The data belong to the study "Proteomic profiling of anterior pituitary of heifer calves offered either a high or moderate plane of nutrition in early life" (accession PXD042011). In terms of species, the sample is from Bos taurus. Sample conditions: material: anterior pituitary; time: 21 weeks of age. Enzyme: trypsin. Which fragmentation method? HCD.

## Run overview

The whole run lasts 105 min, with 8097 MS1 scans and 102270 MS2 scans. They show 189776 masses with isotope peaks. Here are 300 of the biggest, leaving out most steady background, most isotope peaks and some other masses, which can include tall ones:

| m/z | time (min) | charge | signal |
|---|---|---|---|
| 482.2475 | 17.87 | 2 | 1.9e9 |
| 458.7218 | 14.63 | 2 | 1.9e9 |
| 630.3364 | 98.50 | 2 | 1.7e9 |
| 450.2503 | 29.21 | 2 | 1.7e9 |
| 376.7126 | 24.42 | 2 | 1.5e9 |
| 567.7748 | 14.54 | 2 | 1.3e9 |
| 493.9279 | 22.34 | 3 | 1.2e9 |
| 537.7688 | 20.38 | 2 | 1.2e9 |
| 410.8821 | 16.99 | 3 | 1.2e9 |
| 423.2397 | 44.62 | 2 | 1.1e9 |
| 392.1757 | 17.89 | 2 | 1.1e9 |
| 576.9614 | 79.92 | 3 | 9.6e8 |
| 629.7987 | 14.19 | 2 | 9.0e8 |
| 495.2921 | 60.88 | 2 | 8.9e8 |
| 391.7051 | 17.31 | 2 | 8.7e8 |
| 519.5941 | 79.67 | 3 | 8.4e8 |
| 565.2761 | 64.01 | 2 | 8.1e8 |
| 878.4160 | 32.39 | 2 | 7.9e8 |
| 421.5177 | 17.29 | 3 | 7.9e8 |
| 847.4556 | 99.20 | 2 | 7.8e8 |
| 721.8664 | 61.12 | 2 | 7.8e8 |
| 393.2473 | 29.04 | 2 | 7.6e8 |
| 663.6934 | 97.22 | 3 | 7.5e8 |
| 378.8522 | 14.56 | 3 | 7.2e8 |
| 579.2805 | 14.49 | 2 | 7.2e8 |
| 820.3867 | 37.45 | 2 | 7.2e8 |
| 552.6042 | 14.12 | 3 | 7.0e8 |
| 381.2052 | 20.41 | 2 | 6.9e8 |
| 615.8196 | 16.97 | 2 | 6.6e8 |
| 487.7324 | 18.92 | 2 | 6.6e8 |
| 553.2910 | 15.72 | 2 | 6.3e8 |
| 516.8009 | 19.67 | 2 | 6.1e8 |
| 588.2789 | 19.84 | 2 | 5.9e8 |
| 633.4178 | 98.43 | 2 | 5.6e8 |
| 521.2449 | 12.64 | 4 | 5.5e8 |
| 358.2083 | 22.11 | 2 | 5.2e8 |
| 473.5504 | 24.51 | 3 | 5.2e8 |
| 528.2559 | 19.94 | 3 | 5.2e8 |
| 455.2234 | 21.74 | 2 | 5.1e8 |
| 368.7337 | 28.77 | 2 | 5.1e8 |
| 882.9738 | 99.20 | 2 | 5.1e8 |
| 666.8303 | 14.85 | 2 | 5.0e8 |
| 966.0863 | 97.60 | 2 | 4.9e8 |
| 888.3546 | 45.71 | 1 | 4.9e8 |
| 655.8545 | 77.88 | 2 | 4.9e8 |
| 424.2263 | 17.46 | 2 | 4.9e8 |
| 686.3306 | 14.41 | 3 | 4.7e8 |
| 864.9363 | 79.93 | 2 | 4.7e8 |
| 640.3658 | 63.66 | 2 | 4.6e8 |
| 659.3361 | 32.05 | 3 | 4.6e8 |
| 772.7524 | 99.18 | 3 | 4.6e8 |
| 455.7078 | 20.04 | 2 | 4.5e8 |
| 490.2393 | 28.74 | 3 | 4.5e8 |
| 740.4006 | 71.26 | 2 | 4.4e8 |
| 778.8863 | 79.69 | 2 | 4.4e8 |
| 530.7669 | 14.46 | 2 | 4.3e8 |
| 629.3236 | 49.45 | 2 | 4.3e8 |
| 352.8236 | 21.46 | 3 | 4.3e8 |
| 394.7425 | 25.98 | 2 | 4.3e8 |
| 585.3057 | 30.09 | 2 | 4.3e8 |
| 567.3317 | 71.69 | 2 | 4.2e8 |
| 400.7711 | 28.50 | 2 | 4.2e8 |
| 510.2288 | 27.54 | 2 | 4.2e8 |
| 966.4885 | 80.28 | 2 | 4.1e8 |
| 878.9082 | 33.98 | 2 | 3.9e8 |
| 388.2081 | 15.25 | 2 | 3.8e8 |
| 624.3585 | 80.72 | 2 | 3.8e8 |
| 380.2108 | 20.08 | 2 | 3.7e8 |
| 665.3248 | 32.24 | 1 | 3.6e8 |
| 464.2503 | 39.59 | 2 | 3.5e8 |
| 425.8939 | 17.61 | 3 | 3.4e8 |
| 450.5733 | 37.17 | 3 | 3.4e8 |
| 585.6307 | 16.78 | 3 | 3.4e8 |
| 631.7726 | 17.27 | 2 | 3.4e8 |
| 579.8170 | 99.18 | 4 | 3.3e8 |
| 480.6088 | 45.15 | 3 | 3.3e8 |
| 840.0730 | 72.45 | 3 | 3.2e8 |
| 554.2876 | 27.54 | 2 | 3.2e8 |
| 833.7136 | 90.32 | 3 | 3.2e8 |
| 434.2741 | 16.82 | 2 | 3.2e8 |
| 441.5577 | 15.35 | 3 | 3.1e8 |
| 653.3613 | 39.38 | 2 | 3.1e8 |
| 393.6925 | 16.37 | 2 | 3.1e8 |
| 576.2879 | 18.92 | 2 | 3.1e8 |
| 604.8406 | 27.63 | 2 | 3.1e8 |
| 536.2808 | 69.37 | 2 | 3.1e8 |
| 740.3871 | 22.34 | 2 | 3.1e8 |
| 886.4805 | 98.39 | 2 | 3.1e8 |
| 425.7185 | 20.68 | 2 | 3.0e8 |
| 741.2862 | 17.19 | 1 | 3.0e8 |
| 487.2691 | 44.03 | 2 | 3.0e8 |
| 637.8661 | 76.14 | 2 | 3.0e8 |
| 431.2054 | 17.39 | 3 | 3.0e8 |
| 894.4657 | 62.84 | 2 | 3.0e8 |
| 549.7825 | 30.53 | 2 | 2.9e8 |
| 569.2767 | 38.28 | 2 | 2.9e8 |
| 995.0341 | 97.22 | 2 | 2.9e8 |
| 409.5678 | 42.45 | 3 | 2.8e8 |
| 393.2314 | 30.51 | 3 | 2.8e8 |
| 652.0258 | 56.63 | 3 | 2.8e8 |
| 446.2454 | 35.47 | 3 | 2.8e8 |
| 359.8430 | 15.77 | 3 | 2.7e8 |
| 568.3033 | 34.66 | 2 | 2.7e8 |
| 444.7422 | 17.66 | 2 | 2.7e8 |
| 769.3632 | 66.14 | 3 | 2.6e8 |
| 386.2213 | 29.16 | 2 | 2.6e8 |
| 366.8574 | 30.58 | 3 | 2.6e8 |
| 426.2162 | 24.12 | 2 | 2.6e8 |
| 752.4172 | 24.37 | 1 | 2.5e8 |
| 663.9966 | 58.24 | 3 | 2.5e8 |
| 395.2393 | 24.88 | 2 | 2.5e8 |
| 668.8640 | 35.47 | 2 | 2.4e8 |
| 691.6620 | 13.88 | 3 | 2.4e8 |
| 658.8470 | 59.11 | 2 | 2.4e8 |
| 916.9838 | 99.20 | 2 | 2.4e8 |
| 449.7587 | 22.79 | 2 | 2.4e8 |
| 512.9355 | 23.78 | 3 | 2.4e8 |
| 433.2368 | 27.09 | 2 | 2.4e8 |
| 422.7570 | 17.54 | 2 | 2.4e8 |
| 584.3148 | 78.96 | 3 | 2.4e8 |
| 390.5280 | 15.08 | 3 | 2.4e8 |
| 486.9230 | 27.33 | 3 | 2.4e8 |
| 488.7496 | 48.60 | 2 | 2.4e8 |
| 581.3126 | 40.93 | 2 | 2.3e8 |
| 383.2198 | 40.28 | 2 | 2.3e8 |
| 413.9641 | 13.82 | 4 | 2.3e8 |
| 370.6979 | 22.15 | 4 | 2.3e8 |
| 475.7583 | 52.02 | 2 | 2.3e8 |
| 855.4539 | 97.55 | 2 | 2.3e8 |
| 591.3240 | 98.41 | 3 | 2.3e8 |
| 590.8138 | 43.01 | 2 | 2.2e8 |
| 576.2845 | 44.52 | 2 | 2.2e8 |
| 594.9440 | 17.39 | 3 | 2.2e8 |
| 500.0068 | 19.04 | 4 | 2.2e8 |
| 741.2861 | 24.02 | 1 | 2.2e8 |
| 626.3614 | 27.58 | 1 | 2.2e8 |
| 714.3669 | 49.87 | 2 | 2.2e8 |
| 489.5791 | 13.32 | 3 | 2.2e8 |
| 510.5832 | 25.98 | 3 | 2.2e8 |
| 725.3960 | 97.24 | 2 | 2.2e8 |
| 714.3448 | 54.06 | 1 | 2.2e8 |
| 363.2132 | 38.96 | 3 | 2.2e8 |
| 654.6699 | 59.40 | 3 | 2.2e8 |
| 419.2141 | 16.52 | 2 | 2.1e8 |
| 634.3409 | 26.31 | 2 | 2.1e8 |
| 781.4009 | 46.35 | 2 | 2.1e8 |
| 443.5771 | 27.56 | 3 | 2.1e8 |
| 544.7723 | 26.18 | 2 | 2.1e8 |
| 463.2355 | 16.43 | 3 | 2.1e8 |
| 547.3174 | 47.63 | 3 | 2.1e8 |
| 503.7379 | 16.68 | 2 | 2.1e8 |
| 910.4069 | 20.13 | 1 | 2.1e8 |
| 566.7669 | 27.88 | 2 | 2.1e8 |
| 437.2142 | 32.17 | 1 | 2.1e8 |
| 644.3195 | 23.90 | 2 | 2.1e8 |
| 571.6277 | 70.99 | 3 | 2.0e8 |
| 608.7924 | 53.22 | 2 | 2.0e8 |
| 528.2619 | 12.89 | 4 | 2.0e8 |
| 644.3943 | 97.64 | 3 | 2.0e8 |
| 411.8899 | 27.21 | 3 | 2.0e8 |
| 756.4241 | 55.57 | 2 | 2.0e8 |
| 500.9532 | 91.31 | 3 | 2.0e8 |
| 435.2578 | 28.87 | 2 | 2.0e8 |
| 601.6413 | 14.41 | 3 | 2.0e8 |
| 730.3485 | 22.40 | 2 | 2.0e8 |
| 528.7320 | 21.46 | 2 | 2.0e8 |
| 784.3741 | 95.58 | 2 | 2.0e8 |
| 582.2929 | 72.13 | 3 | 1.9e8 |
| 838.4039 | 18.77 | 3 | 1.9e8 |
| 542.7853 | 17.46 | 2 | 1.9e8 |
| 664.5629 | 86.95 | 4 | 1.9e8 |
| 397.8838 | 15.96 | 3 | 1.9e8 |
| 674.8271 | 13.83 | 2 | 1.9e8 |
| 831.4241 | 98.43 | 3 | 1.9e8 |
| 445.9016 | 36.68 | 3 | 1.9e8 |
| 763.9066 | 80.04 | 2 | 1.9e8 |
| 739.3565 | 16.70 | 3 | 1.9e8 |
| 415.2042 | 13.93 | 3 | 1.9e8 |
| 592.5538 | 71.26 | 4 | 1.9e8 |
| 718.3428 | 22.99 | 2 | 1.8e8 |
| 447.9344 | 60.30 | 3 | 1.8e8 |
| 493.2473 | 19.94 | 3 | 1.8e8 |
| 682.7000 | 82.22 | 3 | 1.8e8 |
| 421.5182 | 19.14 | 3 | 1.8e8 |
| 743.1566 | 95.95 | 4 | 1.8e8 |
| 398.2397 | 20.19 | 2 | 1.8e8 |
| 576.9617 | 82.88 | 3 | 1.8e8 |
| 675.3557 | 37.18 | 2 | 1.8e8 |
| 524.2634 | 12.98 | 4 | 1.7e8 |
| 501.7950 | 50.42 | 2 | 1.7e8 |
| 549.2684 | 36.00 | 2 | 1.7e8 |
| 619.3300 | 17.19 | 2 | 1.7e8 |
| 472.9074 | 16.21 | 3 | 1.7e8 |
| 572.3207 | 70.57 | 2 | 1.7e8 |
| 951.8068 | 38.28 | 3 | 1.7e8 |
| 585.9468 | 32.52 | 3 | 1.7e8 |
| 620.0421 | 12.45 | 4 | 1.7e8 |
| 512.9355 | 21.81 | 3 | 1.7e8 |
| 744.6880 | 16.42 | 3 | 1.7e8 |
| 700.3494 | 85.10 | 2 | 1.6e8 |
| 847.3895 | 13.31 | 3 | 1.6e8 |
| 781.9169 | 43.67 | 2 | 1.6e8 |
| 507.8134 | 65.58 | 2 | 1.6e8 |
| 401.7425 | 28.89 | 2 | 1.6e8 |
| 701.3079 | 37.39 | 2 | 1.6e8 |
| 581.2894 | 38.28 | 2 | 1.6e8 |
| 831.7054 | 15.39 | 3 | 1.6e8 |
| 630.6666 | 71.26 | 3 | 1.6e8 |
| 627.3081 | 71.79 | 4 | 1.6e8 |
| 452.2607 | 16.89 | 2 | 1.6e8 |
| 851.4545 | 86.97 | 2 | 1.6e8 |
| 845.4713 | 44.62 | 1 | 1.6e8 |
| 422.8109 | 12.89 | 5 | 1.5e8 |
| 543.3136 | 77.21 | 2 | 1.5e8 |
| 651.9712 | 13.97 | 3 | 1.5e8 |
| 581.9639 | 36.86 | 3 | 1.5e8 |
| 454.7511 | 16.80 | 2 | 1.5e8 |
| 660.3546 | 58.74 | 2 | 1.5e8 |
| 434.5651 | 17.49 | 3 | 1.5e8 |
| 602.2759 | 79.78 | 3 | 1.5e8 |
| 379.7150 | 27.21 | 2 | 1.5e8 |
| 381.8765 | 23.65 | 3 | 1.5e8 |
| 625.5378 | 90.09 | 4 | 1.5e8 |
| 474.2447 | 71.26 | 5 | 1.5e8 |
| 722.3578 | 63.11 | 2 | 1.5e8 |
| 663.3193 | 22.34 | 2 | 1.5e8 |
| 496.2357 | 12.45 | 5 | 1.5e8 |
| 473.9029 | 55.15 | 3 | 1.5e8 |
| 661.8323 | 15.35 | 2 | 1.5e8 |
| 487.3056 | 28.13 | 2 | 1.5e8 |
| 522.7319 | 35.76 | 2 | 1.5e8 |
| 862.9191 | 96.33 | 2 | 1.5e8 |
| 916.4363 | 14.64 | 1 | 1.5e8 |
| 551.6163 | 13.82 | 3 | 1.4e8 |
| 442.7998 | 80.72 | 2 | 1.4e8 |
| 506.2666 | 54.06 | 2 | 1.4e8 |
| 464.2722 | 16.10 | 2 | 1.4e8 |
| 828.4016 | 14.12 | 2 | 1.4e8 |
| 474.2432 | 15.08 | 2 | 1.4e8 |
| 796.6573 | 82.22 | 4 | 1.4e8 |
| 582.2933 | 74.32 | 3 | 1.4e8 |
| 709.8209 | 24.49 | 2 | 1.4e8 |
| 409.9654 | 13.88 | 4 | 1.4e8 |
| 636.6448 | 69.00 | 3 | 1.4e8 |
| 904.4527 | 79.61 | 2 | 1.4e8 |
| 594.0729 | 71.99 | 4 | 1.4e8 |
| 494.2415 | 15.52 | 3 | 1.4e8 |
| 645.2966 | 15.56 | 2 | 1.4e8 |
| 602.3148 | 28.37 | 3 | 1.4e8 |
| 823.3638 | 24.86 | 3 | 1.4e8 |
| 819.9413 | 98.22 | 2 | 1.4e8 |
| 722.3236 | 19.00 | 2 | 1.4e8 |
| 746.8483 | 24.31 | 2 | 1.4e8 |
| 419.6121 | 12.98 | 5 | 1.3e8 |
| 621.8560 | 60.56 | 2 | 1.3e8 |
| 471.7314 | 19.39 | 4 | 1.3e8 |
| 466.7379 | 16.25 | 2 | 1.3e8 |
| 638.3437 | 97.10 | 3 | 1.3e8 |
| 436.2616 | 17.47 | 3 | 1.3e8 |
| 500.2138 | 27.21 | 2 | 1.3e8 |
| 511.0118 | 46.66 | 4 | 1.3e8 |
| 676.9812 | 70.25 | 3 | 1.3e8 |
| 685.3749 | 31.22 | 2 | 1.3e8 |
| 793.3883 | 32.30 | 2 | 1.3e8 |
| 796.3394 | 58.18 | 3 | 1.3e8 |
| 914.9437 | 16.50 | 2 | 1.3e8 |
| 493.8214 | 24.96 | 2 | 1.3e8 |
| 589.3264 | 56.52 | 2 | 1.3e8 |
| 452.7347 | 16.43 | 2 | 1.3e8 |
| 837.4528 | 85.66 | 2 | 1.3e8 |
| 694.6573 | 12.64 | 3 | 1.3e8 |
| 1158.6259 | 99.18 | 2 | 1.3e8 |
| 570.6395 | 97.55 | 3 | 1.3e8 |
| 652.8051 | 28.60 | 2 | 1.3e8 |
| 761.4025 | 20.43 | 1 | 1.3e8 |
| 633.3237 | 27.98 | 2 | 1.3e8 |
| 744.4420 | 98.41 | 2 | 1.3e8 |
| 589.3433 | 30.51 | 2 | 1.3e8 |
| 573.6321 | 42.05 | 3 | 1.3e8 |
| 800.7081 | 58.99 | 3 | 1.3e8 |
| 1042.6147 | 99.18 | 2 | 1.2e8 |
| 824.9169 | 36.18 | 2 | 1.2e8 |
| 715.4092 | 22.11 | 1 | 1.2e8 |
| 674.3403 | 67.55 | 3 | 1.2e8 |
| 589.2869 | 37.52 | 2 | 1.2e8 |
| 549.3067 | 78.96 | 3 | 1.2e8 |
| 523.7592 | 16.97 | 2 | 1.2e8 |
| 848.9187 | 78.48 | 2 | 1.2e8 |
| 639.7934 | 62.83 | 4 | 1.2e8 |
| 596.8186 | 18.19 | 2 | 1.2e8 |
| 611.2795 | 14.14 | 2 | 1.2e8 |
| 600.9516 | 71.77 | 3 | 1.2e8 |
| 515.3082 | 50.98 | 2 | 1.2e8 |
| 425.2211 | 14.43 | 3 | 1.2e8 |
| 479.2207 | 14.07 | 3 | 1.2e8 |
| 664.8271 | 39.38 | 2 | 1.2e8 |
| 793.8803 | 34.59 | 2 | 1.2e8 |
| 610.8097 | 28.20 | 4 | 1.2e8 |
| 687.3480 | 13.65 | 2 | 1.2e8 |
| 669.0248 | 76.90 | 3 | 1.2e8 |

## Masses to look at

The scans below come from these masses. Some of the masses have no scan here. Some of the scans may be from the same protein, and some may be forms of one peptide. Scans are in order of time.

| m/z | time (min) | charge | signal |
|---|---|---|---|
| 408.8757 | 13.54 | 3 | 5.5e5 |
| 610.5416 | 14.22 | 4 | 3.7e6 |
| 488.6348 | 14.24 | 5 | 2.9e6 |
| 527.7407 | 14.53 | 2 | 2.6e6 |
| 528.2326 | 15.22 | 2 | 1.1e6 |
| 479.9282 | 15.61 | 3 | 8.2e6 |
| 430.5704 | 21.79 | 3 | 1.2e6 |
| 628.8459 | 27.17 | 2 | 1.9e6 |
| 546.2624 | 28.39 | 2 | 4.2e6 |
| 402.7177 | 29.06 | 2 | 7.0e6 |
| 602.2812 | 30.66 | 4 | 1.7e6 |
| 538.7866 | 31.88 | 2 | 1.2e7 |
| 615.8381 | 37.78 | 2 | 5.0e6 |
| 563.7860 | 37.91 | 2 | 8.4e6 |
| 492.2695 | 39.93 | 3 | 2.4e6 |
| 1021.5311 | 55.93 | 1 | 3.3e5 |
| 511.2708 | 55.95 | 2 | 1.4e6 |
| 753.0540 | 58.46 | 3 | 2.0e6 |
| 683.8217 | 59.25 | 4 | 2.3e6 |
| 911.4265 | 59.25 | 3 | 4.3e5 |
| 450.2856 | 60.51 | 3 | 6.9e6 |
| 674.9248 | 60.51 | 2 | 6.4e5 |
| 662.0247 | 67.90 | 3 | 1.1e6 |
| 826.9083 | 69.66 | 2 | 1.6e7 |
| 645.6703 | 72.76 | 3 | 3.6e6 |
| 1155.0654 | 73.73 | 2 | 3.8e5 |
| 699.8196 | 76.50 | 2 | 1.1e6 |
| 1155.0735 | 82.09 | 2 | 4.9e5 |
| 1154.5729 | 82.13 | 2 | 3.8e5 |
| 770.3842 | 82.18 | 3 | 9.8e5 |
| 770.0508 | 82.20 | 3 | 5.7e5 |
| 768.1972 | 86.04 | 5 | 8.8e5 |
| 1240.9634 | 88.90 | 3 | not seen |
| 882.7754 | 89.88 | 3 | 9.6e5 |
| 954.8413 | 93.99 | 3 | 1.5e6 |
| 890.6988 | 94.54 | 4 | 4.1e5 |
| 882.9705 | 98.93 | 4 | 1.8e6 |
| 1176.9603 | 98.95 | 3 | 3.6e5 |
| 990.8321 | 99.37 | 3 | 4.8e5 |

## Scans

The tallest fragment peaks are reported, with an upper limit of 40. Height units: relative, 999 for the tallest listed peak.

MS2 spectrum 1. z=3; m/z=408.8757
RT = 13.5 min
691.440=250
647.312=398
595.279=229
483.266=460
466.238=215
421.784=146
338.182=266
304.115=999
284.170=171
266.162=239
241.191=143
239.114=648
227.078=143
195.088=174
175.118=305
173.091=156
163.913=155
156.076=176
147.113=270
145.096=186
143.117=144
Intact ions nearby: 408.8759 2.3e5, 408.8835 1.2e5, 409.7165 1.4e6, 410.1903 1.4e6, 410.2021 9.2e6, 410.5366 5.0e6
Labelled peaks: y1 (147.113) | b2 (239.114) | y2-H2O (266.162) | y2 (284.170) | b3 (338.182) | b4 (466.238) | y4 (483.266) | b5 (595.279)
Peptide call: THVQEFAQHK 0.99
Protein: Kinectin 1 (KTN1, A0AAA9SFW6)

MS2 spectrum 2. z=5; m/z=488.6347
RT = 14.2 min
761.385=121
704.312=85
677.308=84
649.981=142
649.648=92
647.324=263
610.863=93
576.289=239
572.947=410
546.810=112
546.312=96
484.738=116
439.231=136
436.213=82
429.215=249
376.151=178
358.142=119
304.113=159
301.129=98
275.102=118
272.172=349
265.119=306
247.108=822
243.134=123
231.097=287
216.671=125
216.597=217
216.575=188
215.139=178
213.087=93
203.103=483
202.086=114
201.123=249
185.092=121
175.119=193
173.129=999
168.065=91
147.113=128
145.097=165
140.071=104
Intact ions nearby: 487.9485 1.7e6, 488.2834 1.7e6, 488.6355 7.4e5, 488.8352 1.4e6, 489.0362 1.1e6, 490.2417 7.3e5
Labelled peaks: y1 (175.119) | a2 (265.119) | b2-H2O (275.102) | b3-H2O (376.151) | y7^2 (436.213) | y3 (439.231) | y8^2 (484.738) | y15^3 (572.947) | y4 (576.289) | y5 (647.324) | y17^3 (649.648) | y17^3 M+1 (649.981)
Peptide call: EYTVTEPERHGTAPSHAHTYR 0.90
Protein: Nidogen-1 (NID1, A6QNS6)

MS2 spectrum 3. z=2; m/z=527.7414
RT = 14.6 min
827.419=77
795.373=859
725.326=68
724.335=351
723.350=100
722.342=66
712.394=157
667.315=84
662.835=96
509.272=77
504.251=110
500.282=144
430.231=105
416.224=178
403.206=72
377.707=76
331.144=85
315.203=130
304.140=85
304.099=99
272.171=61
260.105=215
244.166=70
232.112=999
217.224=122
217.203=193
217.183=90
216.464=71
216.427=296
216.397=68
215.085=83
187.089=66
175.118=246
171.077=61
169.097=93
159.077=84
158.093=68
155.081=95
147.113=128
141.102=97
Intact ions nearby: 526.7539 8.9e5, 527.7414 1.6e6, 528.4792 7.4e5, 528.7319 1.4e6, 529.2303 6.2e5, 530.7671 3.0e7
Labelled peaks: y1-NH3 (158.093) | internal TG (159.077) | y1 (175.118) | a2 (232.112) | b2 (260.105) | b3 (331.144) | y4 (403.206) | y5 (504.251) | y6 (667.315) | y7 (724.335) | y8 (795.373)
Peptide call: C[Carbamidomethyl]VAGYTGNGR 0.99
Protein: Nidogen-1 (NID1, A6QNS6)

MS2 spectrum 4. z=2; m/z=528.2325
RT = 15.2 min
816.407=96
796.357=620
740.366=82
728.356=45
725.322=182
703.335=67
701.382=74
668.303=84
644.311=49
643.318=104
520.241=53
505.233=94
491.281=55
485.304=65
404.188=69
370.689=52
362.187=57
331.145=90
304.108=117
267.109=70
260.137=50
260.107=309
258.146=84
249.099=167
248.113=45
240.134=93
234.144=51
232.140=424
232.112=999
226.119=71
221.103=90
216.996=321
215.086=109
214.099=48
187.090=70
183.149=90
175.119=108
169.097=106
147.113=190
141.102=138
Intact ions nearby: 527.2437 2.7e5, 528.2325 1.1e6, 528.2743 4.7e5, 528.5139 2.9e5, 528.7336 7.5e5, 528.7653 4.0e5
Relative to scan 3, this peptide measures about 0.98 Da heavier. Recurring here: scan 3's b2, b3 and y1. Shifted by that mass: that scan's y4 to 404.188, y5 to 505.233, y6 to 668.303, y7 to 725.322, y8 to 796.357.
Labelled peaks: y1 (175.119) | a2 (232.112) | y2 (232.140) | b2 (260.107) | b3 (331.145) | y4 (404.188) | y5 (505.233) | y6 (668.303) | y7 (725.322) | y8 (796.357)
Peptide call: C[Carbamidomethyl]VAGYTGN[Deamidated]GR 0.99
Protein: Nidogen-1 (NID1, A6QNS6)

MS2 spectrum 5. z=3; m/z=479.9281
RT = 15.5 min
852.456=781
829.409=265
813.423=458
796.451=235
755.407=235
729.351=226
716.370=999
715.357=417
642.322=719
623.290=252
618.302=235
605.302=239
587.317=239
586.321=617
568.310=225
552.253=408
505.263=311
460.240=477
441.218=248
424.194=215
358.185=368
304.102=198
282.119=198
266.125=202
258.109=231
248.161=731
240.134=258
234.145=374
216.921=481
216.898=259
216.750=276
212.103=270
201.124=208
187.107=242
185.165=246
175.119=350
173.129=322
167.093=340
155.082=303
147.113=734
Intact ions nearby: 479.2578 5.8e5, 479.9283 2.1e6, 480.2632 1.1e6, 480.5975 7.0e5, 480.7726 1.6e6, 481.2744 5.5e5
Labelled peaks: y1 (147.113) | b2-NH3 (240.134) | y2 (248.161) | y4 (505.263) | b5-H2O (568.310) | b5 (586.321) | internal PLHQE (605.302) | y5 (642.322) | y6 (755.407) | b7 (796.451) | y7 (852.456)
Peptide call: KQESLPLHQETK 0.99
Protein: Kinectin 1 (KTN1, A0AAA9SFW6)

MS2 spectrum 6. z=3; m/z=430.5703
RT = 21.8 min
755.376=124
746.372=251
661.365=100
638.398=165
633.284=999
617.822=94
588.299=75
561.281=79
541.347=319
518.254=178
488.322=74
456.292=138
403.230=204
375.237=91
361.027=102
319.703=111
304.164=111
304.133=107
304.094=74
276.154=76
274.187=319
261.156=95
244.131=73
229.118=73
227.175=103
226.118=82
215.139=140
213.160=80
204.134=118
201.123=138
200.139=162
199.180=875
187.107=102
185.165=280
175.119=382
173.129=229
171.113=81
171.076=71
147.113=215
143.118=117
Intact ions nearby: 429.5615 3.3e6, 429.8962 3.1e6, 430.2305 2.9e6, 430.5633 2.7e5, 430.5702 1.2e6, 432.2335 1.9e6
Labelled peaks: y1 (175.119) | y2 (274.187) | y6^2 (319.703) | y5 (541.347) | y6 (638.398)
Peptide call: ASLHGGEPAT[Dehydrated]IVR 0.30
Protein: Nidogen-1 (NID1, A6QNS6), if the peptide is right

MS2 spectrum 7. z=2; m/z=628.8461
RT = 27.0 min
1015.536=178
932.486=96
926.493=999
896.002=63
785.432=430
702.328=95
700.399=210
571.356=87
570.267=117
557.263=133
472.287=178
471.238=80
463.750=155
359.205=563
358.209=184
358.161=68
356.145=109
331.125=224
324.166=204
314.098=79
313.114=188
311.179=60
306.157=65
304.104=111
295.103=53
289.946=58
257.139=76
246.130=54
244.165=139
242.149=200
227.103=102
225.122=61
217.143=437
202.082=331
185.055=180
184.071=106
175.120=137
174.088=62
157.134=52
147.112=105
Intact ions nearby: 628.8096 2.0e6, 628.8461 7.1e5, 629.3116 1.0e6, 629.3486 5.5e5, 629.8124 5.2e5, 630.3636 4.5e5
Labelled peaks: y1 (147.112) | b2-NH3 (225.122) | b2 (242.149) | y3 (358.209) | y9 (1015.536)
Peptide call: LQTLVSEQPNK 0.90
Protein: Kinectin 1 (KTN1, A0AAA9SFW6)

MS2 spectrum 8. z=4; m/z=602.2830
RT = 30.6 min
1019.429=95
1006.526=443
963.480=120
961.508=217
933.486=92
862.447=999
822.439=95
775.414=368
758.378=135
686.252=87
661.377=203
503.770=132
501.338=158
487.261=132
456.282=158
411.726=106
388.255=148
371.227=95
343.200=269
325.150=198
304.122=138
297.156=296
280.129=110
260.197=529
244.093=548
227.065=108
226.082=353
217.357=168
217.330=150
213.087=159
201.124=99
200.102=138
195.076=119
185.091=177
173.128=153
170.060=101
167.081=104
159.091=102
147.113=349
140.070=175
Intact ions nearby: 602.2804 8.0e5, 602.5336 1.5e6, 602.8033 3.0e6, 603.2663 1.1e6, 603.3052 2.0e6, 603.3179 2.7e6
Labelled peaks: y1 (147.113) | a2 (185.091) | b2-H2O (195.076) | b2 (213.087) | y2 (260.197) | y3-H2O (371.227) | y6 (775.414) | y7 (862.447) | y8 (933.486)
Peptide call: [Gln->pyro-Glu]-QTEDSLANEHDHLASKEEELK 0.90
Protein: Kinectin 1 (KTN1, A0AAA9SFW6)

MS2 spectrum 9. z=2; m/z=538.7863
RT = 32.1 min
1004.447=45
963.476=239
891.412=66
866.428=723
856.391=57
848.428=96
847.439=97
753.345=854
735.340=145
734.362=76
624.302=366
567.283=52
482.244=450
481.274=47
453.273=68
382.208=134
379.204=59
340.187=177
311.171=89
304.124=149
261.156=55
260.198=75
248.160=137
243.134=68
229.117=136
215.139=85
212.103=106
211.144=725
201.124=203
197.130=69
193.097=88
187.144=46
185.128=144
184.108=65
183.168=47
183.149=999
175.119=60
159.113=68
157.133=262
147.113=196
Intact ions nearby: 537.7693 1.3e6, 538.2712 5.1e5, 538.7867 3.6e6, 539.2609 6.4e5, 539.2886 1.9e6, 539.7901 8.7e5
Labelled peaks: y1 (147.113) | a2 (183.149) | b2 (211.144) | internal LE-CO (215.139) | internal LE (243.134) | y2 (248.160) | internal PLE (340.187) | y3 (379.204) | b4 (453.273) | y9^2 (482.244) | y5 (567.283) | y6 (624.302) | y7-H2O (735.340) | y7 (753.345) | y8 (866.428) | y9 (963.476)
Peptide call: LPLEGSTMTK 0.99
Protein: Nidogen-1 (NID1, A6QNS6)

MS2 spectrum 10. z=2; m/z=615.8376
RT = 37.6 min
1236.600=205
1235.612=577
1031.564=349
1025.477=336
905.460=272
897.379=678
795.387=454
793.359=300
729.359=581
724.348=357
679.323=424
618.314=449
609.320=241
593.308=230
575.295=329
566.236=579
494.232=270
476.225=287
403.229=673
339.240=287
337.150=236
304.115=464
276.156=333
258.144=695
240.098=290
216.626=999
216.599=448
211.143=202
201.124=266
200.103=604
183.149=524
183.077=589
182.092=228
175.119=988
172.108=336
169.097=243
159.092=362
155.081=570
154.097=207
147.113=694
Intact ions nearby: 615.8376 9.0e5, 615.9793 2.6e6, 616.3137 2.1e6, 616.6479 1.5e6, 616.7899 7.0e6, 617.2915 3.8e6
Labelled peaks: y1 (147.113) | a2 (172.108) | b2-H2O (182.092) | b2-NH3 (183.077) | b2 (200.103) | y9 (1031.564)
Peptide call: AQQSLDLIQSK 0.60
Protein: Kinectin 1 (KTN1, A0AAA9SFW6), if the peptide is right
Probable second peptide in the scan: M[Oxidation]RDFINQQADAYVEK, 3+, precursor 615.29. Ions: y2 (276.156) | b4 (566.236) | y5 (609.320) | b5 (679.323) | y6 (724.348) | y7 (795.387)

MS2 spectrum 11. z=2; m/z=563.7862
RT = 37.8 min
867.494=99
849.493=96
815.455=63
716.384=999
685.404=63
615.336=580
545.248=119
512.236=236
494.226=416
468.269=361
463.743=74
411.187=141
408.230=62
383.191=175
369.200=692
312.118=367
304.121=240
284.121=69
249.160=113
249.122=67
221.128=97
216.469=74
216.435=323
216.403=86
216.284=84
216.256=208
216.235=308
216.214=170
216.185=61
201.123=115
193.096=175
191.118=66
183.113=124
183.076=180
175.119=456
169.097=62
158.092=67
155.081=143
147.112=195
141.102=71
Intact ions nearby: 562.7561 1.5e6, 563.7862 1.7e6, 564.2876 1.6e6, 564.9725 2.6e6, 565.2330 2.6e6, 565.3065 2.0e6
Labelled peaks: a2 (155.081) | y1-NH3 (158.092) | y1 (175.119) | b2 (183.076) | internal VT-H2O (183.113) | internal VT (201.123) | internal TF-CO (221.128) | internal TF (249.122) | b3 (312.118) | y3 (369.200) | a4 (383.191) | y7^2 (408.230) | b4 (411.187) | y8-H2O^2 (463.743) | y4 (468.269) | b5-H2O (494.226) | b5 (512.236) | y5 (615.336) | y6 (716.384) | y7 (815.455)
Peptide call: [Gln->pyro-Glu]-QAEVTFVGHR 0.99
Protein: Nidogen-1 (NID1, A6QNS6)

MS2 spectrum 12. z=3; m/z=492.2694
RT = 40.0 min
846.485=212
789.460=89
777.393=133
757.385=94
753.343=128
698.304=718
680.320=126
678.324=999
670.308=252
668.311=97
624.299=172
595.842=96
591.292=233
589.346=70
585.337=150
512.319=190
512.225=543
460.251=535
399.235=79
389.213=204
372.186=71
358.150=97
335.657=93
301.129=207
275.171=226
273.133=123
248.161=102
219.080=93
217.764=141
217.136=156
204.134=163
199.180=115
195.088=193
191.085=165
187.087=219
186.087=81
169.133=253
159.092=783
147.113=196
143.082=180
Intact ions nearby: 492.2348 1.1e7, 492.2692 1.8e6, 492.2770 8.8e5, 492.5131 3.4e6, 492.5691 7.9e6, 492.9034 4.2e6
Compared with scan 9, this peptide measures about 398.23 Da heavier. Recurring here: that scan's y1, y2, y6 and y7.
Labelled peaks: y1 (147.113) | y2 (248.161) | b3 (399.235) | b4 (512.319) | y6 (624.299) | y7 (753.343)
Peptide call: IERLPLEGSTMTK 0.90
Protein: Nidogen-1 (NID1, A6QNS6)
Probable second peptide in the scan: HYGPGWVSMANAGK, 3+, precursor 492.23. Ions: y2 (204.134) | y3 (275.171) | b2 (301.129) | b3 (358.150) | y4 (389.213) | y5 (460.251) | b5 (512.225) | y6 (591.292) | y7 (678.324) | b6 (698.304) | y8 (777.393)

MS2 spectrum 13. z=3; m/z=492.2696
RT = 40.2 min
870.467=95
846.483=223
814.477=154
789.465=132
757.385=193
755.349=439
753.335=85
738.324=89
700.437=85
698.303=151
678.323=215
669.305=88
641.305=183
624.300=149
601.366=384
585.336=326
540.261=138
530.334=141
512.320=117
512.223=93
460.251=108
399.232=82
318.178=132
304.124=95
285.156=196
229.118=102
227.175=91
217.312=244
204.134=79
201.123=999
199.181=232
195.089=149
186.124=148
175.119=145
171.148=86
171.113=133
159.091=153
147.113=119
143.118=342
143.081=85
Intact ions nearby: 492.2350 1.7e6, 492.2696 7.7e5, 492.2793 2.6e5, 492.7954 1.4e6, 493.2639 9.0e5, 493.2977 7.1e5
Same precursor as scan 12 and at about the same time. The peaks in common include that scan's b3, b4, y1, y6 and y7.
Labelled peaks: y1 (147.113) | b3 (399.232) | b4 (512.320) | y6 (624.300) | y7 (753.335)
Peptide call: IERLPLEGSTMTK 0.90
Protein: Nidogen-1 (NID1, A6QNS6)
Probable second peptide in the scan: GINVALVNGK, 2+, precursor 492.80. Ions: b2 (171.113) | y2 (204.134) | b3 (285.156) | y3 (318.178) | y6 (601.366) | y7 (700.437) | y8 (814.477)

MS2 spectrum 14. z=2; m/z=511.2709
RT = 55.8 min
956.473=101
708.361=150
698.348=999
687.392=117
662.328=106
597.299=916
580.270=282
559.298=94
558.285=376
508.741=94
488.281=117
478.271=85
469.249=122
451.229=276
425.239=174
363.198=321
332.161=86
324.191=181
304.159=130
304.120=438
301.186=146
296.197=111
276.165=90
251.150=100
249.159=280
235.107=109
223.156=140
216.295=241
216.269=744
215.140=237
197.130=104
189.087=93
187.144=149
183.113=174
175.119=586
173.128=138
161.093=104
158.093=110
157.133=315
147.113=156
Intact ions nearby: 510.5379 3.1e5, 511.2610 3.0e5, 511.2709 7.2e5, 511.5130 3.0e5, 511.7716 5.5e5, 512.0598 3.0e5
Labelled peaks: y1-NH3 (158.093) | internal TS-CO (161.093) | y1 (175.119) | a2 (183.113) | internal IT-CO (187.144) | internal TS (189.087) | internal IT-H2O (197.130) | internal IT (215.140) | internal SF (235.107) | y2 (276.165) | a3 (296.197) | b3 (324.191) | y3 (363.198) | b4 (425.239) | y5-NH3 (580.270) | y5 (597.299) | y6 (698.348)
Peptide call: [Gln->pyro-Glu]-QVITSFSTR 0.95
Protein: Nidogen-1 (NID1, A6QNS6)

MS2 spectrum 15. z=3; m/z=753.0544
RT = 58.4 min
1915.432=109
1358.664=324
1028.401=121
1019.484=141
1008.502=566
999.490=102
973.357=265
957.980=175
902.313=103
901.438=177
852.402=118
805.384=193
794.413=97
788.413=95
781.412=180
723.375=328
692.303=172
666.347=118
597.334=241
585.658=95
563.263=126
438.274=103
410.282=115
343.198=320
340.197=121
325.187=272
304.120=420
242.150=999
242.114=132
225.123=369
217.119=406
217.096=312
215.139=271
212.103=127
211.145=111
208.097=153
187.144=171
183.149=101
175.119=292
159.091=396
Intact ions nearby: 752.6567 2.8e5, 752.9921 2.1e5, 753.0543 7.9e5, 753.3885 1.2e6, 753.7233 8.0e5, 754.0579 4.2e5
Labelled peaks: y1 (175.119) | internal TL-CO (187.144) | internal PN (212.103) | internal TL (215.139) | b2-NH3 (225.123) | b2 (242.150) | b3-H2O (325.187) | internal PNK (340.197) | b3 (343.198) | b4-H2O (438.274) | y4 (563.263) | y5 (692.303) | y6 (805.384) | y15^2 (901.438) | y16^2 (957.980) | y17-H2O^2 (999.490) | y17^2 (1008.502) | y8 (1019.484) | y11 (1358.664)
Peptide call: LQTLVSEQPNKDVLEQMER 0.99
Protein: Kinectin 1 (KTN1, A0AAA9SFW6)

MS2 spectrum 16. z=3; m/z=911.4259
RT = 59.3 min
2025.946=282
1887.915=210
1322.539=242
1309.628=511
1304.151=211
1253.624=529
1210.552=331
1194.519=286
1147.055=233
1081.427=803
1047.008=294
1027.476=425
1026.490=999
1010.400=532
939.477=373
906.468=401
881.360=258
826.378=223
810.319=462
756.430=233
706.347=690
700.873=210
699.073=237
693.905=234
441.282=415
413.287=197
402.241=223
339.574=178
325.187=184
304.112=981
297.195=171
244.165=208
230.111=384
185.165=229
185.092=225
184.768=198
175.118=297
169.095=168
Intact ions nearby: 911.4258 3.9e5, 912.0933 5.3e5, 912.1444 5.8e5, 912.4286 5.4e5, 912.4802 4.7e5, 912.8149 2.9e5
Labelled peaks: y1 (175.118) | y3 (402.241) | y4 (810.319) | b6 (826.378) | y6 (1010.400) | b8 (1026.490) | y7 (1081.427) | y8 (1194.519) | b10 (1210.552) | b11 (1309.628)
Peptide call: VYYREDLSPSVTQLAAEC[Glutathione]VQR 0.90
Protein: Nidogen-1 (NID1, A6QNS6)

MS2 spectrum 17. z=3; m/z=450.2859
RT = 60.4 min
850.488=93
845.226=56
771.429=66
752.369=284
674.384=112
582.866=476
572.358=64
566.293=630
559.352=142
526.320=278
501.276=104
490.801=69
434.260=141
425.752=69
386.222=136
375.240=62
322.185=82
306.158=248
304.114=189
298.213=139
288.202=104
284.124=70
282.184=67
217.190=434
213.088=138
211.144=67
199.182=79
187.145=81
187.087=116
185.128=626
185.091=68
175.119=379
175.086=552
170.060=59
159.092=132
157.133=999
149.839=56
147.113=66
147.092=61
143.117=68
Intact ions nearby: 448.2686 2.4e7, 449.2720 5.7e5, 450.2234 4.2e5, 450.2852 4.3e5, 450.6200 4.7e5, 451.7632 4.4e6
Labelled peaks: a2 (157.133) | y1 (175.119) | b2 (185.128) | internal LP (211.144) | b3 (298.213) | y7-NH3^2 (425.752) | y7^2 (434.260) | y8^2 (490.801) | y4 (501.276) | y9^2 (526.320) | y10^2 (582.866) | y7-NH3 (850.488)
Peptide call: ALLALPIRPQTR 0.99
Protein: Retrotransposon Gag-like protein 8 (RTL8A, Q1JQ94)

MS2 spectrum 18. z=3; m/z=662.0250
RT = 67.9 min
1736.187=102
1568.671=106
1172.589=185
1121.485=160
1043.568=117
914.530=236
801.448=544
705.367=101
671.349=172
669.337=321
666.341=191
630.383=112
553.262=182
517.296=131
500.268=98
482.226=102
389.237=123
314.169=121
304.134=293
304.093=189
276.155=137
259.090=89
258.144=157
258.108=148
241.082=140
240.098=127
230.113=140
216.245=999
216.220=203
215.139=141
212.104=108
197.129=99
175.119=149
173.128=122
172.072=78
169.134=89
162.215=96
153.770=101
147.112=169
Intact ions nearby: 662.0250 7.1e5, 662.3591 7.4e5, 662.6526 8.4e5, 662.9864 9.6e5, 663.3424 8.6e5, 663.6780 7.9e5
Labelled peaks: y1 (147.112) | internal GN (172.072) | a2 (230.113) | b2-H2O (240.098) | b2-NH3 (241.082) | b2 (258.108) | y2-H2O (258.144) | internal EE (259.090) | y2 (276.155) | internal IEA (314.169) | y3 (389.237) | b4-H2O (482.226) | y4-NH3 (500.268) | y4 (517.296) | b5-H2O (553.262) | y5 (630.383) | b6-H2O (666.341) | b12-NH3^2 (669.337) | y7 (801.448) | y8 (914.530) | y9 (1043.568)
Peptide call: QEIEALKEEIGNIQLEK 0.99
Protein: Kinectin 1 (KTN1, A0AAA9SFW6)

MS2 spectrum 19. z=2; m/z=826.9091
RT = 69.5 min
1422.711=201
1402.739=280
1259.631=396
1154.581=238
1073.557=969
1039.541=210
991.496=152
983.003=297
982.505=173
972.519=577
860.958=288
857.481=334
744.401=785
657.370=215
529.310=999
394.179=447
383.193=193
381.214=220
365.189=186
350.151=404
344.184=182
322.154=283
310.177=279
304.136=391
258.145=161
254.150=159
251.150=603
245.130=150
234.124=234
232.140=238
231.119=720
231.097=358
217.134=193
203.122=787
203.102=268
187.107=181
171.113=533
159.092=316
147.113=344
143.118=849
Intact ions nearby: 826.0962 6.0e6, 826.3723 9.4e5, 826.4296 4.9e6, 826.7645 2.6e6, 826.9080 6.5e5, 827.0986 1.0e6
Labelled peaks: internal IG-CO (143.118) | W immonium (159.092) | internal IG (171.113) | a2 (203.122) | b2 (231.119) | y2 (232.140) | internal SIG (258.145) | internal YW-CO (322.154) | internal YW (350.151) | b3 (394.179) | y5 (529.310) | y6 (657.370) | y7 (744.401) | y8 (857.481) | y9 (972.519) | y10 (1073.557) | y11 (1259.631) | y12 (1422.711)
Peptide call: MVYWTDISQPSIGR 0.99
Protein: Nidogen-1 (NID1, A6QNS6)

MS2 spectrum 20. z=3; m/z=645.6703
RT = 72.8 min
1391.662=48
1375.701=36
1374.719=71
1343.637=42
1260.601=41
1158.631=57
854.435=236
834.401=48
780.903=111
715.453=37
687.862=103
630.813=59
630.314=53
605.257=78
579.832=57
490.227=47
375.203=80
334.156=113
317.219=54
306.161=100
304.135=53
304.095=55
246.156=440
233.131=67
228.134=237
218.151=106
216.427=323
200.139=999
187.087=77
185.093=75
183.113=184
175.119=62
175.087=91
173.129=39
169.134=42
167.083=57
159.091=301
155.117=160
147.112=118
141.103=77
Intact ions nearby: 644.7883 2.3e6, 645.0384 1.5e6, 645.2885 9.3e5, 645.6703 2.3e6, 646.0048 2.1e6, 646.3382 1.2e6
Labelled peaks: y1 (147.112) | W immonium (159.091) | a2 (200.139) | y2 (218.151) | b2 (228.134) | internal FW-CO (306.161) | y3 (317.219) | internal FW (334.156) | b3 (375.203) | y10^2 (579.832) | y12^2 (687.862) | y6 (715.453) | y13^2 (780.903) | y14^2 (854.435) | y10 (1158.631) | y12 (1374.719)
Peptide call: NIFWTDSQLDRIEVAK 0.99
Protein: Nidogen-1 (NID1, A6QNS6)

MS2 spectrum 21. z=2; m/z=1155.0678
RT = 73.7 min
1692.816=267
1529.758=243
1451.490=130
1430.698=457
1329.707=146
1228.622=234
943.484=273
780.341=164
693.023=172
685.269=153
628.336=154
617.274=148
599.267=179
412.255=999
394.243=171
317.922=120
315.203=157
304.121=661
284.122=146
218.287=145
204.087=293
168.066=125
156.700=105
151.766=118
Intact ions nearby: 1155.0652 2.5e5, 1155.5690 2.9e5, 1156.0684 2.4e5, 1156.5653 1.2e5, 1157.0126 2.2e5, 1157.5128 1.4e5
Labelled peaks: y3 (315.203) | y4-H2O (394.243) | y4 (412.255) | b6-H2O (599.267) | b6 (617.274) | y6 (628.336) | b7 (780.341) | y9 (943.484) | y12 (1228.622) | y14 (1430.698) | y15 (1529.758)
Peptide call: SDIDSVYVTTN[Deamidated]GIIAMSEPPAK 0.85
Protein: Nidogen-1 (NID1, A6QNS6)

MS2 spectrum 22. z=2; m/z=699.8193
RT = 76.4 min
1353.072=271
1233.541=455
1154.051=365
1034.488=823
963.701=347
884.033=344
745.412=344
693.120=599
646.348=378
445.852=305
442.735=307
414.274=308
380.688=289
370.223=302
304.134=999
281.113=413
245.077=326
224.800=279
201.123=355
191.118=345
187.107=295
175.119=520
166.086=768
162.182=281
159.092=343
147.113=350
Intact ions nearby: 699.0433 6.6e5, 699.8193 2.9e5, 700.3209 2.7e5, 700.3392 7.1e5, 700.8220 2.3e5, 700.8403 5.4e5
Labelled peaks: W immonium (159.092) | y1 (166.086) | y2 (281.113) | b5 (646.348) | b6 (745.412) | b10 (1233.541)
Peptide call: RVFGWVEDEDF 0.90
Protein: Retrotransposon Gag-like protein 8 (RTL8A, Q1JQ94)

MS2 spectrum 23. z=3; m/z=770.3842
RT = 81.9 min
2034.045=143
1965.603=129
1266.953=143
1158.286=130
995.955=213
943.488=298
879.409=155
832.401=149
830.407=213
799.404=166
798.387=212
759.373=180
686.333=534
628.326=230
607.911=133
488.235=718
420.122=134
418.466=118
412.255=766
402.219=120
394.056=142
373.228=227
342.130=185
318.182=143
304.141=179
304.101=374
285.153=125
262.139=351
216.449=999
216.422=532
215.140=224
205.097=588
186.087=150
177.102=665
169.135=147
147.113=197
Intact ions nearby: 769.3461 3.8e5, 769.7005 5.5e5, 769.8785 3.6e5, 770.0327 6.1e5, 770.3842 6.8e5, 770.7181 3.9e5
Labelled peaks: y1 (147.113) | internal NGI (285.153) | y4 (412.255) | y6 (628.326) | y7 (759.373) | y8 (830.407) | b8 (879.409) | y9 (943.488)
Peptide call: SDIDSVYVTTNGIIAMSEPPAK as its M+1 isotope 0.90
Protein: Nidogen-1 (NID1, A6QNS6)

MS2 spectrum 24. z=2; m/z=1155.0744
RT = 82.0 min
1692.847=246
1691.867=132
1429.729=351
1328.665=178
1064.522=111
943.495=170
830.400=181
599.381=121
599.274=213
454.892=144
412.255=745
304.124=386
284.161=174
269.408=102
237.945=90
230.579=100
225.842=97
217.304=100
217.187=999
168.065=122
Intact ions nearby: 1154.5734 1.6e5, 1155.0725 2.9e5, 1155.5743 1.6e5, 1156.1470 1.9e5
Labelled peaks: y4 (412.255) | b6-H2O (599.274) | y8 (830.400) | y9 (943.495) | y13 (1328.665) | y14 (1429.729) | y16 (1691.867)
Peptide call: SDIDSVYVTTNGIIAMSEPPAK as its M+1 isotope 0.90
Protein: Nidogen-1 (NID1, A6QNS6)

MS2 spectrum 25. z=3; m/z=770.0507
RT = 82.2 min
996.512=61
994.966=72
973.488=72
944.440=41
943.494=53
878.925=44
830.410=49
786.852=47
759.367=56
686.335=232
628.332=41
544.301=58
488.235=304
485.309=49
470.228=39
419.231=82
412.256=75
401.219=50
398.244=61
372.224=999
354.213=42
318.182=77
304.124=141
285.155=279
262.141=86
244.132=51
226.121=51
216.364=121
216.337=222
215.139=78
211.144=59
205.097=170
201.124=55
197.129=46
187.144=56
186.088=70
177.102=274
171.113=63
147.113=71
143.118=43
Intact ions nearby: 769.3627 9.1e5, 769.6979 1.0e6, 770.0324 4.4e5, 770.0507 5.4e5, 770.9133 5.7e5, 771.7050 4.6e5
Relative to scan 21, this peptide measures about 0.99 Da lighter. The peaks in common include scan 21's y4, y6 and y9.
Labelled peaks: y1 (147.113) | y2-NH3 (201.124) | y4 (412.256) | y6 (628.332) | y7 (759.367) | y8 (830.410) | y9 (943.494)
Peptide call: SDIDSVYVTTNGIIAMSEPPAK 0.90
Protein: Nidogen-1 (NID1, A6QNS6)

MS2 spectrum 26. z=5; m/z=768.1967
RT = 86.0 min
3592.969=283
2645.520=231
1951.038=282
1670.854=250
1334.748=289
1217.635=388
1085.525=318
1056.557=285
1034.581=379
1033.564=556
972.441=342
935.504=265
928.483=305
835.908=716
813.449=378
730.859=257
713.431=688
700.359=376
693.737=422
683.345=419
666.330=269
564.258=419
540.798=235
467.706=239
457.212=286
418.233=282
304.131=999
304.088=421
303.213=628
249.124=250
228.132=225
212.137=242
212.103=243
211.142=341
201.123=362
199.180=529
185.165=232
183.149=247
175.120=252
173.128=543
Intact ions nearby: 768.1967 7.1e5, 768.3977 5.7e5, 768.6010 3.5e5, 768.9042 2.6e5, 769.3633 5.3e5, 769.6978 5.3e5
Labelled peaks: y1 (175.120) | y2 (303.213) | y3 (418.233) | internal PLMD (457.212) | y18^3 (683.345) | b6 (700.359) | y6 (713.431) | b7 (813.449) | y15^2 (835.908) | b15-NH3 (1670.854)
Peptide call: QKTENVLVDEPLIHATTYIPLMDNADSNPVVDKR as its M+1 isotope 0.60
Protein: Kinectin 1 (KTN1, A0AAA9SFW6), if the peptide is right

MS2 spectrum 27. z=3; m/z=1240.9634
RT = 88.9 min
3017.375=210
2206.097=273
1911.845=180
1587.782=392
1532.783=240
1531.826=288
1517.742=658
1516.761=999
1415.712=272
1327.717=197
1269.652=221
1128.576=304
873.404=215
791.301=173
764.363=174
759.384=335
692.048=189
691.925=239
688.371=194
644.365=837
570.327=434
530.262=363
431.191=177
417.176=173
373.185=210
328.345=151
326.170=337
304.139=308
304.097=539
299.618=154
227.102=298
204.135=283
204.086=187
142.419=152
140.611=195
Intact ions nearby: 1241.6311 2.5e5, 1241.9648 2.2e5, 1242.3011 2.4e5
Labelled peaks: y2 (204.135) | internal PE (227.102) | internal PEV (326.170) | internal TWE (417.176) | b4 (431.191) | b5 (530.262) | y6 (644.365) | internal PEVSFK (688.371) | y7 (759.384) | b7 (764.363) | y11 (1128.576) | b14-NH3 (1415.712) | y14 (1516.761) | b15 (1531.826) | y15 (1587.782)
Peptide call: GFPEVSFKPSSAVVVTWESVAPYQGPSKDPTLEGK 0.90
Protein: Nidogen-1 (NID1, A6QNS6)

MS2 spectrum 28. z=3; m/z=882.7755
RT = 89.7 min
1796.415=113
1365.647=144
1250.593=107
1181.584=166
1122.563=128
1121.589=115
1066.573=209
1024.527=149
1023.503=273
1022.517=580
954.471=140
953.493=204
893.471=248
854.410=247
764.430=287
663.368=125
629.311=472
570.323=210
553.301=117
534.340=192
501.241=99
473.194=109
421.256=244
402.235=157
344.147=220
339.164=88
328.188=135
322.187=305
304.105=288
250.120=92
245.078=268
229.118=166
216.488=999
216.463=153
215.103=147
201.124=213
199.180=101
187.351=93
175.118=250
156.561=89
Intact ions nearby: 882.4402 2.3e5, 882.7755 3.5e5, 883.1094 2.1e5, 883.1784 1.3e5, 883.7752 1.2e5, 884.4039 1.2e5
Labelled peaks: y1 (175.118) | internal ID-CO (201.124) | internal DV (215.103) | internal ID (229.118) | internal DE (245.078) | y2 (322.187) | internal VID (328.188) | internal VDE (344.147) | y3 (421.256) | b4 (501.241) | y4 (534.340) | internal PQVID (553.301) | b5 (629.311) | y6 (764.430) | b7 (854.410) | y7 (893.471) | b8 (953.493) | y8 (1022.517) | b9 (1066.573) | y9 (1121.589) | b10 (1181.584) | y11 (1365.647)
Peptide call: FPQQQPQVIDVDEVEETEIVFR as its M+1 isotope 0.99
Protein: Nidogen-1 (NID1, A6QNS6)

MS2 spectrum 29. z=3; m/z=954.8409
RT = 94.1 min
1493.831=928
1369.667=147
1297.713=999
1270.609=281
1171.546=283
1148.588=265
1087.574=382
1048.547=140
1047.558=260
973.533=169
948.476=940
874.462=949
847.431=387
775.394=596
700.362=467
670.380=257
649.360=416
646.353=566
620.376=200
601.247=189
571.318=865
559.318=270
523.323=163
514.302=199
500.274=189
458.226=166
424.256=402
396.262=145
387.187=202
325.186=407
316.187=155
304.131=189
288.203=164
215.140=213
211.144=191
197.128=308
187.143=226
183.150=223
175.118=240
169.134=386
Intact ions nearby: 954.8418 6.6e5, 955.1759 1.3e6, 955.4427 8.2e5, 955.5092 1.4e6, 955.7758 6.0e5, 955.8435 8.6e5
Labelled peaks: internal VP-CO (169.134) | y1 (175.118) | internal PL-CO (183.150) | internal VP (197.128) | internal PL (211.144) | internal PLN (325.186) | b4 (387.187) | internal QVVP (424.256) | b5 (500.274) | internal PLNVV (523.323) | y5 (559.318) | internal PVPLNV (620.376) | y6 (646.353) | y12^2 (649.360) | b7 (670.380) | y7 (775.394) | y8 (874.462) | y9 (973.533) | y10 (1087.574) | b11 (1171.546) | b12 (1270.609) | y12 (1297.713) | b13 (1369.667) | y14 (1493.831)
Peptide call: LSDALAVEDEQVVPVPLNVVESPTSVR 0.99
Protein: Kinectin 1 (KTN1, A0AAA9SFW6)

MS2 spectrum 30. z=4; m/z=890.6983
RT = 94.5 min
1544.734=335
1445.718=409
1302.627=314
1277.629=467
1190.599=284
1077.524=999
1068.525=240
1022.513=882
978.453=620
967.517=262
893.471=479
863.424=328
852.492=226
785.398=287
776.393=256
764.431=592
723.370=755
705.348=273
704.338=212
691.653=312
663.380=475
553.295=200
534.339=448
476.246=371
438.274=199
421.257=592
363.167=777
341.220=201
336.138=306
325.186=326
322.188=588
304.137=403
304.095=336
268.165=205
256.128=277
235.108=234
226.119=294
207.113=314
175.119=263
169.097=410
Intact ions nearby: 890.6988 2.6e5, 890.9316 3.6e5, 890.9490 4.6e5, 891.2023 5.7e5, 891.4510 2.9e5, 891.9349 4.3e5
Labelled peaks: y1 (175.119) | a2 (207.113) | b2 (235.108) | internal LPG (268.165) | y2 (322.188) | internal PQV (325.186) | internal QVI (341.220) | b3 (363.167) | y3 (421.257) | internal PQVI (438.274) | b4 (476.246) | y4 (534.339) | internal PQVID (553.295) | y5 (663.380) | y6 (764.431) | y7 (893.471) | y8 (1022.513)
Peptide call: SFQLPGERFPQQQPQVIDVDEVEETEIVFR 0.90
Protein: Nidogen-1 (NID1, A6QNS6)

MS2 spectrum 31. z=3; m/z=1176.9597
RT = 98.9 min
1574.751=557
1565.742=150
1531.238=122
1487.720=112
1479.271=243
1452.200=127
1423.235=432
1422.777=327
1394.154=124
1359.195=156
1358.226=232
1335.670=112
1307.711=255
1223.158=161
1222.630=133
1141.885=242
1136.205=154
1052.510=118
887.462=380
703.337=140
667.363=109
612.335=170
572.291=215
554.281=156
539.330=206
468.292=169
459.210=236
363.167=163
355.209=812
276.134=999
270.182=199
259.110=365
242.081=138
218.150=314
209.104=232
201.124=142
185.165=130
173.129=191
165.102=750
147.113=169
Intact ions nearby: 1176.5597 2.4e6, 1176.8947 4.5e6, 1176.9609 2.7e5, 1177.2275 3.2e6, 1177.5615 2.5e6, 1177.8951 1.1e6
Labelled peaks: y1 (147.113) | a2 (173.129) | b2 (201.124) | y2 (218.150) | b4 (459.210) | b5-H2O (554.281) | b5 (572.291) | b6-H2O (667.363) | y22^2 (1222.630) | y24^2 (1307.711) | y25^2 (1358.226) | y26^2 (1422.777) | y27^2 (1479.271)
Peptide call: TVEELLETGLIQVATKEEELNAIRTENSSLAK 0.90
Protein: Kinectin 1 (KTN1, A0AAA9SFW6)

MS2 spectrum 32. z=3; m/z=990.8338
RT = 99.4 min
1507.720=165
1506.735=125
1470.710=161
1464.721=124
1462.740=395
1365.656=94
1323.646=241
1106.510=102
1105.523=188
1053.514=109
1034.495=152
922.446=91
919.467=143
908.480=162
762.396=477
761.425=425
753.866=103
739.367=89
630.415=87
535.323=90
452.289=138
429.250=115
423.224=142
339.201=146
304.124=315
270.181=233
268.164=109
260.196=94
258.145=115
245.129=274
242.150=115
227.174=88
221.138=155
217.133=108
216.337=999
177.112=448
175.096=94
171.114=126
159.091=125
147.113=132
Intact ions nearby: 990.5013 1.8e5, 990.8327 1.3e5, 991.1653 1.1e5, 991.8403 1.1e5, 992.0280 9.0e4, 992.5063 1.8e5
Labelled peaks: y1 (147.113) | b15^2 (753.866) | y9 (919.467) | y10 (1034.495) | y11 (1105.523) | y13 (1365.656) | y14 (1462.740) | b15 (1506.735)
Peptide call: ETHPGPFPPTFGAVAPFLADLDTTDGLGK as its M+2 isotope 0.60
Protein: Nidogen-1 (NID1, A6QNS6), if the peptide is right

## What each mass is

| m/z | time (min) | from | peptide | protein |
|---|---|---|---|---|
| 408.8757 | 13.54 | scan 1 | THVQEFAQHK | KTN1 |
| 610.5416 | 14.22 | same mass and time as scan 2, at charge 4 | EYTVTEPERHGTAPSHAHTYR | NID1 |
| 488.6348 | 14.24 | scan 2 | EYTVTEPERHGTAPSHAHTYR | NID1 |
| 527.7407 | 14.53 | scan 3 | C[Carbamidomethyl]VAGYTGNGR | NID1 |
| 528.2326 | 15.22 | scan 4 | C[Carbamidomethyl]VAGYTGN[Deamidated]GR | NID1 |
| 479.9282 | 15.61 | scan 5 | KQESLPLHQETK | KTN1 |
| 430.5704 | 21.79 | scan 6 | ASLHGGEPAT[Dehydrated]IVR (only a guess) | NID1, if the peptide is right |
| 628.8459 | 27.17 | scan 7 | LQTLVSEQPNK | KTN1 |
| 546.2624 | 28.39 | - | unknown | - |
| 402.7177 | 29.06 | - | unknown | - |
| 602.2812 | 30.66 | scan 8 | [Gln->pyro-Glu]-QTEDSLANEHDHLASKEEELK | KTN1 |
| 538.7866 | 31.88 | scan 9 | LPLEGSTMTK | NID1 |
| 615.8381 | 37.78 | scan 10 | AQQSLDLIQSK (uncertain) | KTN1, if the peptide is right |
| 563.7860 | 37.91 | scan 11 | [Gln->pyro-Glu]-QAEVTFVGHR | NID1 |
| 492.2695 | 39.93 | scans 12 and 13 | IERLPLEGSTMTK | NID1 |
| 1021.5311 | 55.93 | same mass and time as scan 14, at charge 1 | [Gln->pyro-Glu]-QVITSFSTR | NID1 |
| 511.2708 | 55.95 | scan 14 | [Gln->pyro-Glu]-QVITSFSTR | NID1 |
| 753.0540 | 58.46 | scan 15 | LQTLVSEQPNKDVLEQMER | KTN1 |
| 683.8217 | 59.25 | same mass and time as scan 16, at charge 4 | VYYREDLSPSVTQLAAEC[Glutathione]VQR | NID1 |
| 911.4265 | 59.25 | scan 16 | VYYREDLSPSVTQLAAEC[Glutathione]VQR | NID1 |
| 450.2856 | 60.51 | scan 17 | ALLALPIRPQTR | RTL8A |
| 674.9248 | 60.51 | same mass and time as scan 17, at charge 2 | ALLALPIRPQTR | RTL8A |
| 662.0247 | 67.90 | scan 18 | QEIEALKEEIGNIQLEK | KTN1 |
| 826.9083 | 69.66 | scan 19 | MVYWTDISQPSIGR | NID1 |
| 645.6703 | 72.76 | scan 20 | NIFWTDSQLDRIEVAK | NID1 |
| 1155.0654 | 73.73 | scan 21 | SDIDSVYVTTN[Deamidated]GIIAMSEPPAK | NID1 |
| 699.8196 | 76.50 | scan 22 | RVFGWVEDEDF | RTL8A |
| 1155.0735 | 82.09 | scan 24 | SDIDSVYVTTNGIIAMSEPPAK as its M+1 isotope | NID1 |
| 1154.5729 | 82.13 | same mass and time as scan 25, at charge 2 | SDIDSVYVTTNGIIAMSEPPAK | NID1 |
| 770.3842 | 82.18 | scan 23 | SDIDSVYVTTNGIIAMSEPPAK as its M+1 isotope | NID1 |
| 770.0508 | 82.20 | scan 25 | SDIDSVYVTTNGIIAMSEPPAK | NID1 |
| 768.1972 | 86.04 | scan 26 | QKTENVLVDEPLIHATTYIPLMDNADSNPVVDKR as its M+1 isotope (uncertain) | KTN1, if the peptide is right |
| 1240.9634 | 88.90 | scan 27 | GFPEVSFKPSSAVVVTWESVAPYQGPSKDPTLEGK | NID1 |
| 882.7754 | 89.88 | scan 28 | FPQQQPQVIDVDEVEETEIVFR as its M+1 isotope | NID1 |
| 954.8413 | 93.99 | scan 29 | LSDALAVEDEQVVPVPLNVVESPTSVR | KTN1 |
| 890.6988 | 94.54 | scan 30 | SFQLPGERFPQQQPQVIDVDEVEETEIVFR | NID1 |
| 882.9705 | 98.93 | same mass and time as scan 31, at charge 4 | TVEELLETGLIQVATKEEELNAIRTENSSLAK | KTN1 |
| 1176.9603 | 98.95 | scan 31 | TVEELLETGLIQVATKEEELNAIRTENSSLAK | KTN1 |
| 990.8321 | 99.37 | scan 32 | ETHPGPFPPTFGAVAPFLADLDTTDGLGK as its M+2 isotope (uncertain) | NID1, if the peptide is right |

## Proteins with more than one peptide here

- Scans 1, 5, 7, 8, 15, 18, 29 and 31: 8 peptides of Kinectin 1 (KTN1, A0AAA9SFW6). These scans cover residues 86-112, 190-201, 618-638, 717-735, 746-777, 836-852 and 909-918 of its 1357 residues. Scans 10 and 26 may belong here too.
- Scans 2, 3, 4, 9, 11, 12, 13, 14, 16, 19, 20, 21, 23, 24, 25, 27, 28 and 30: 13 peptides of Nidogen-1 (NID1, A6QNS6). These scans cover residues 69-90, 120-175, 349-378, 411-420, 516-525, 576-605, 948-960, 985-998 and 1028-1043 of its 1241 residues. Scans 6 and 32 may belong here too.
- Scans 17 and 22: 2 peptides of Retrotransposon Gag-like protein 8 (RTL8A, Q1JQ94). These scans cover residues 10-21 and 103-113 of its 113 residues.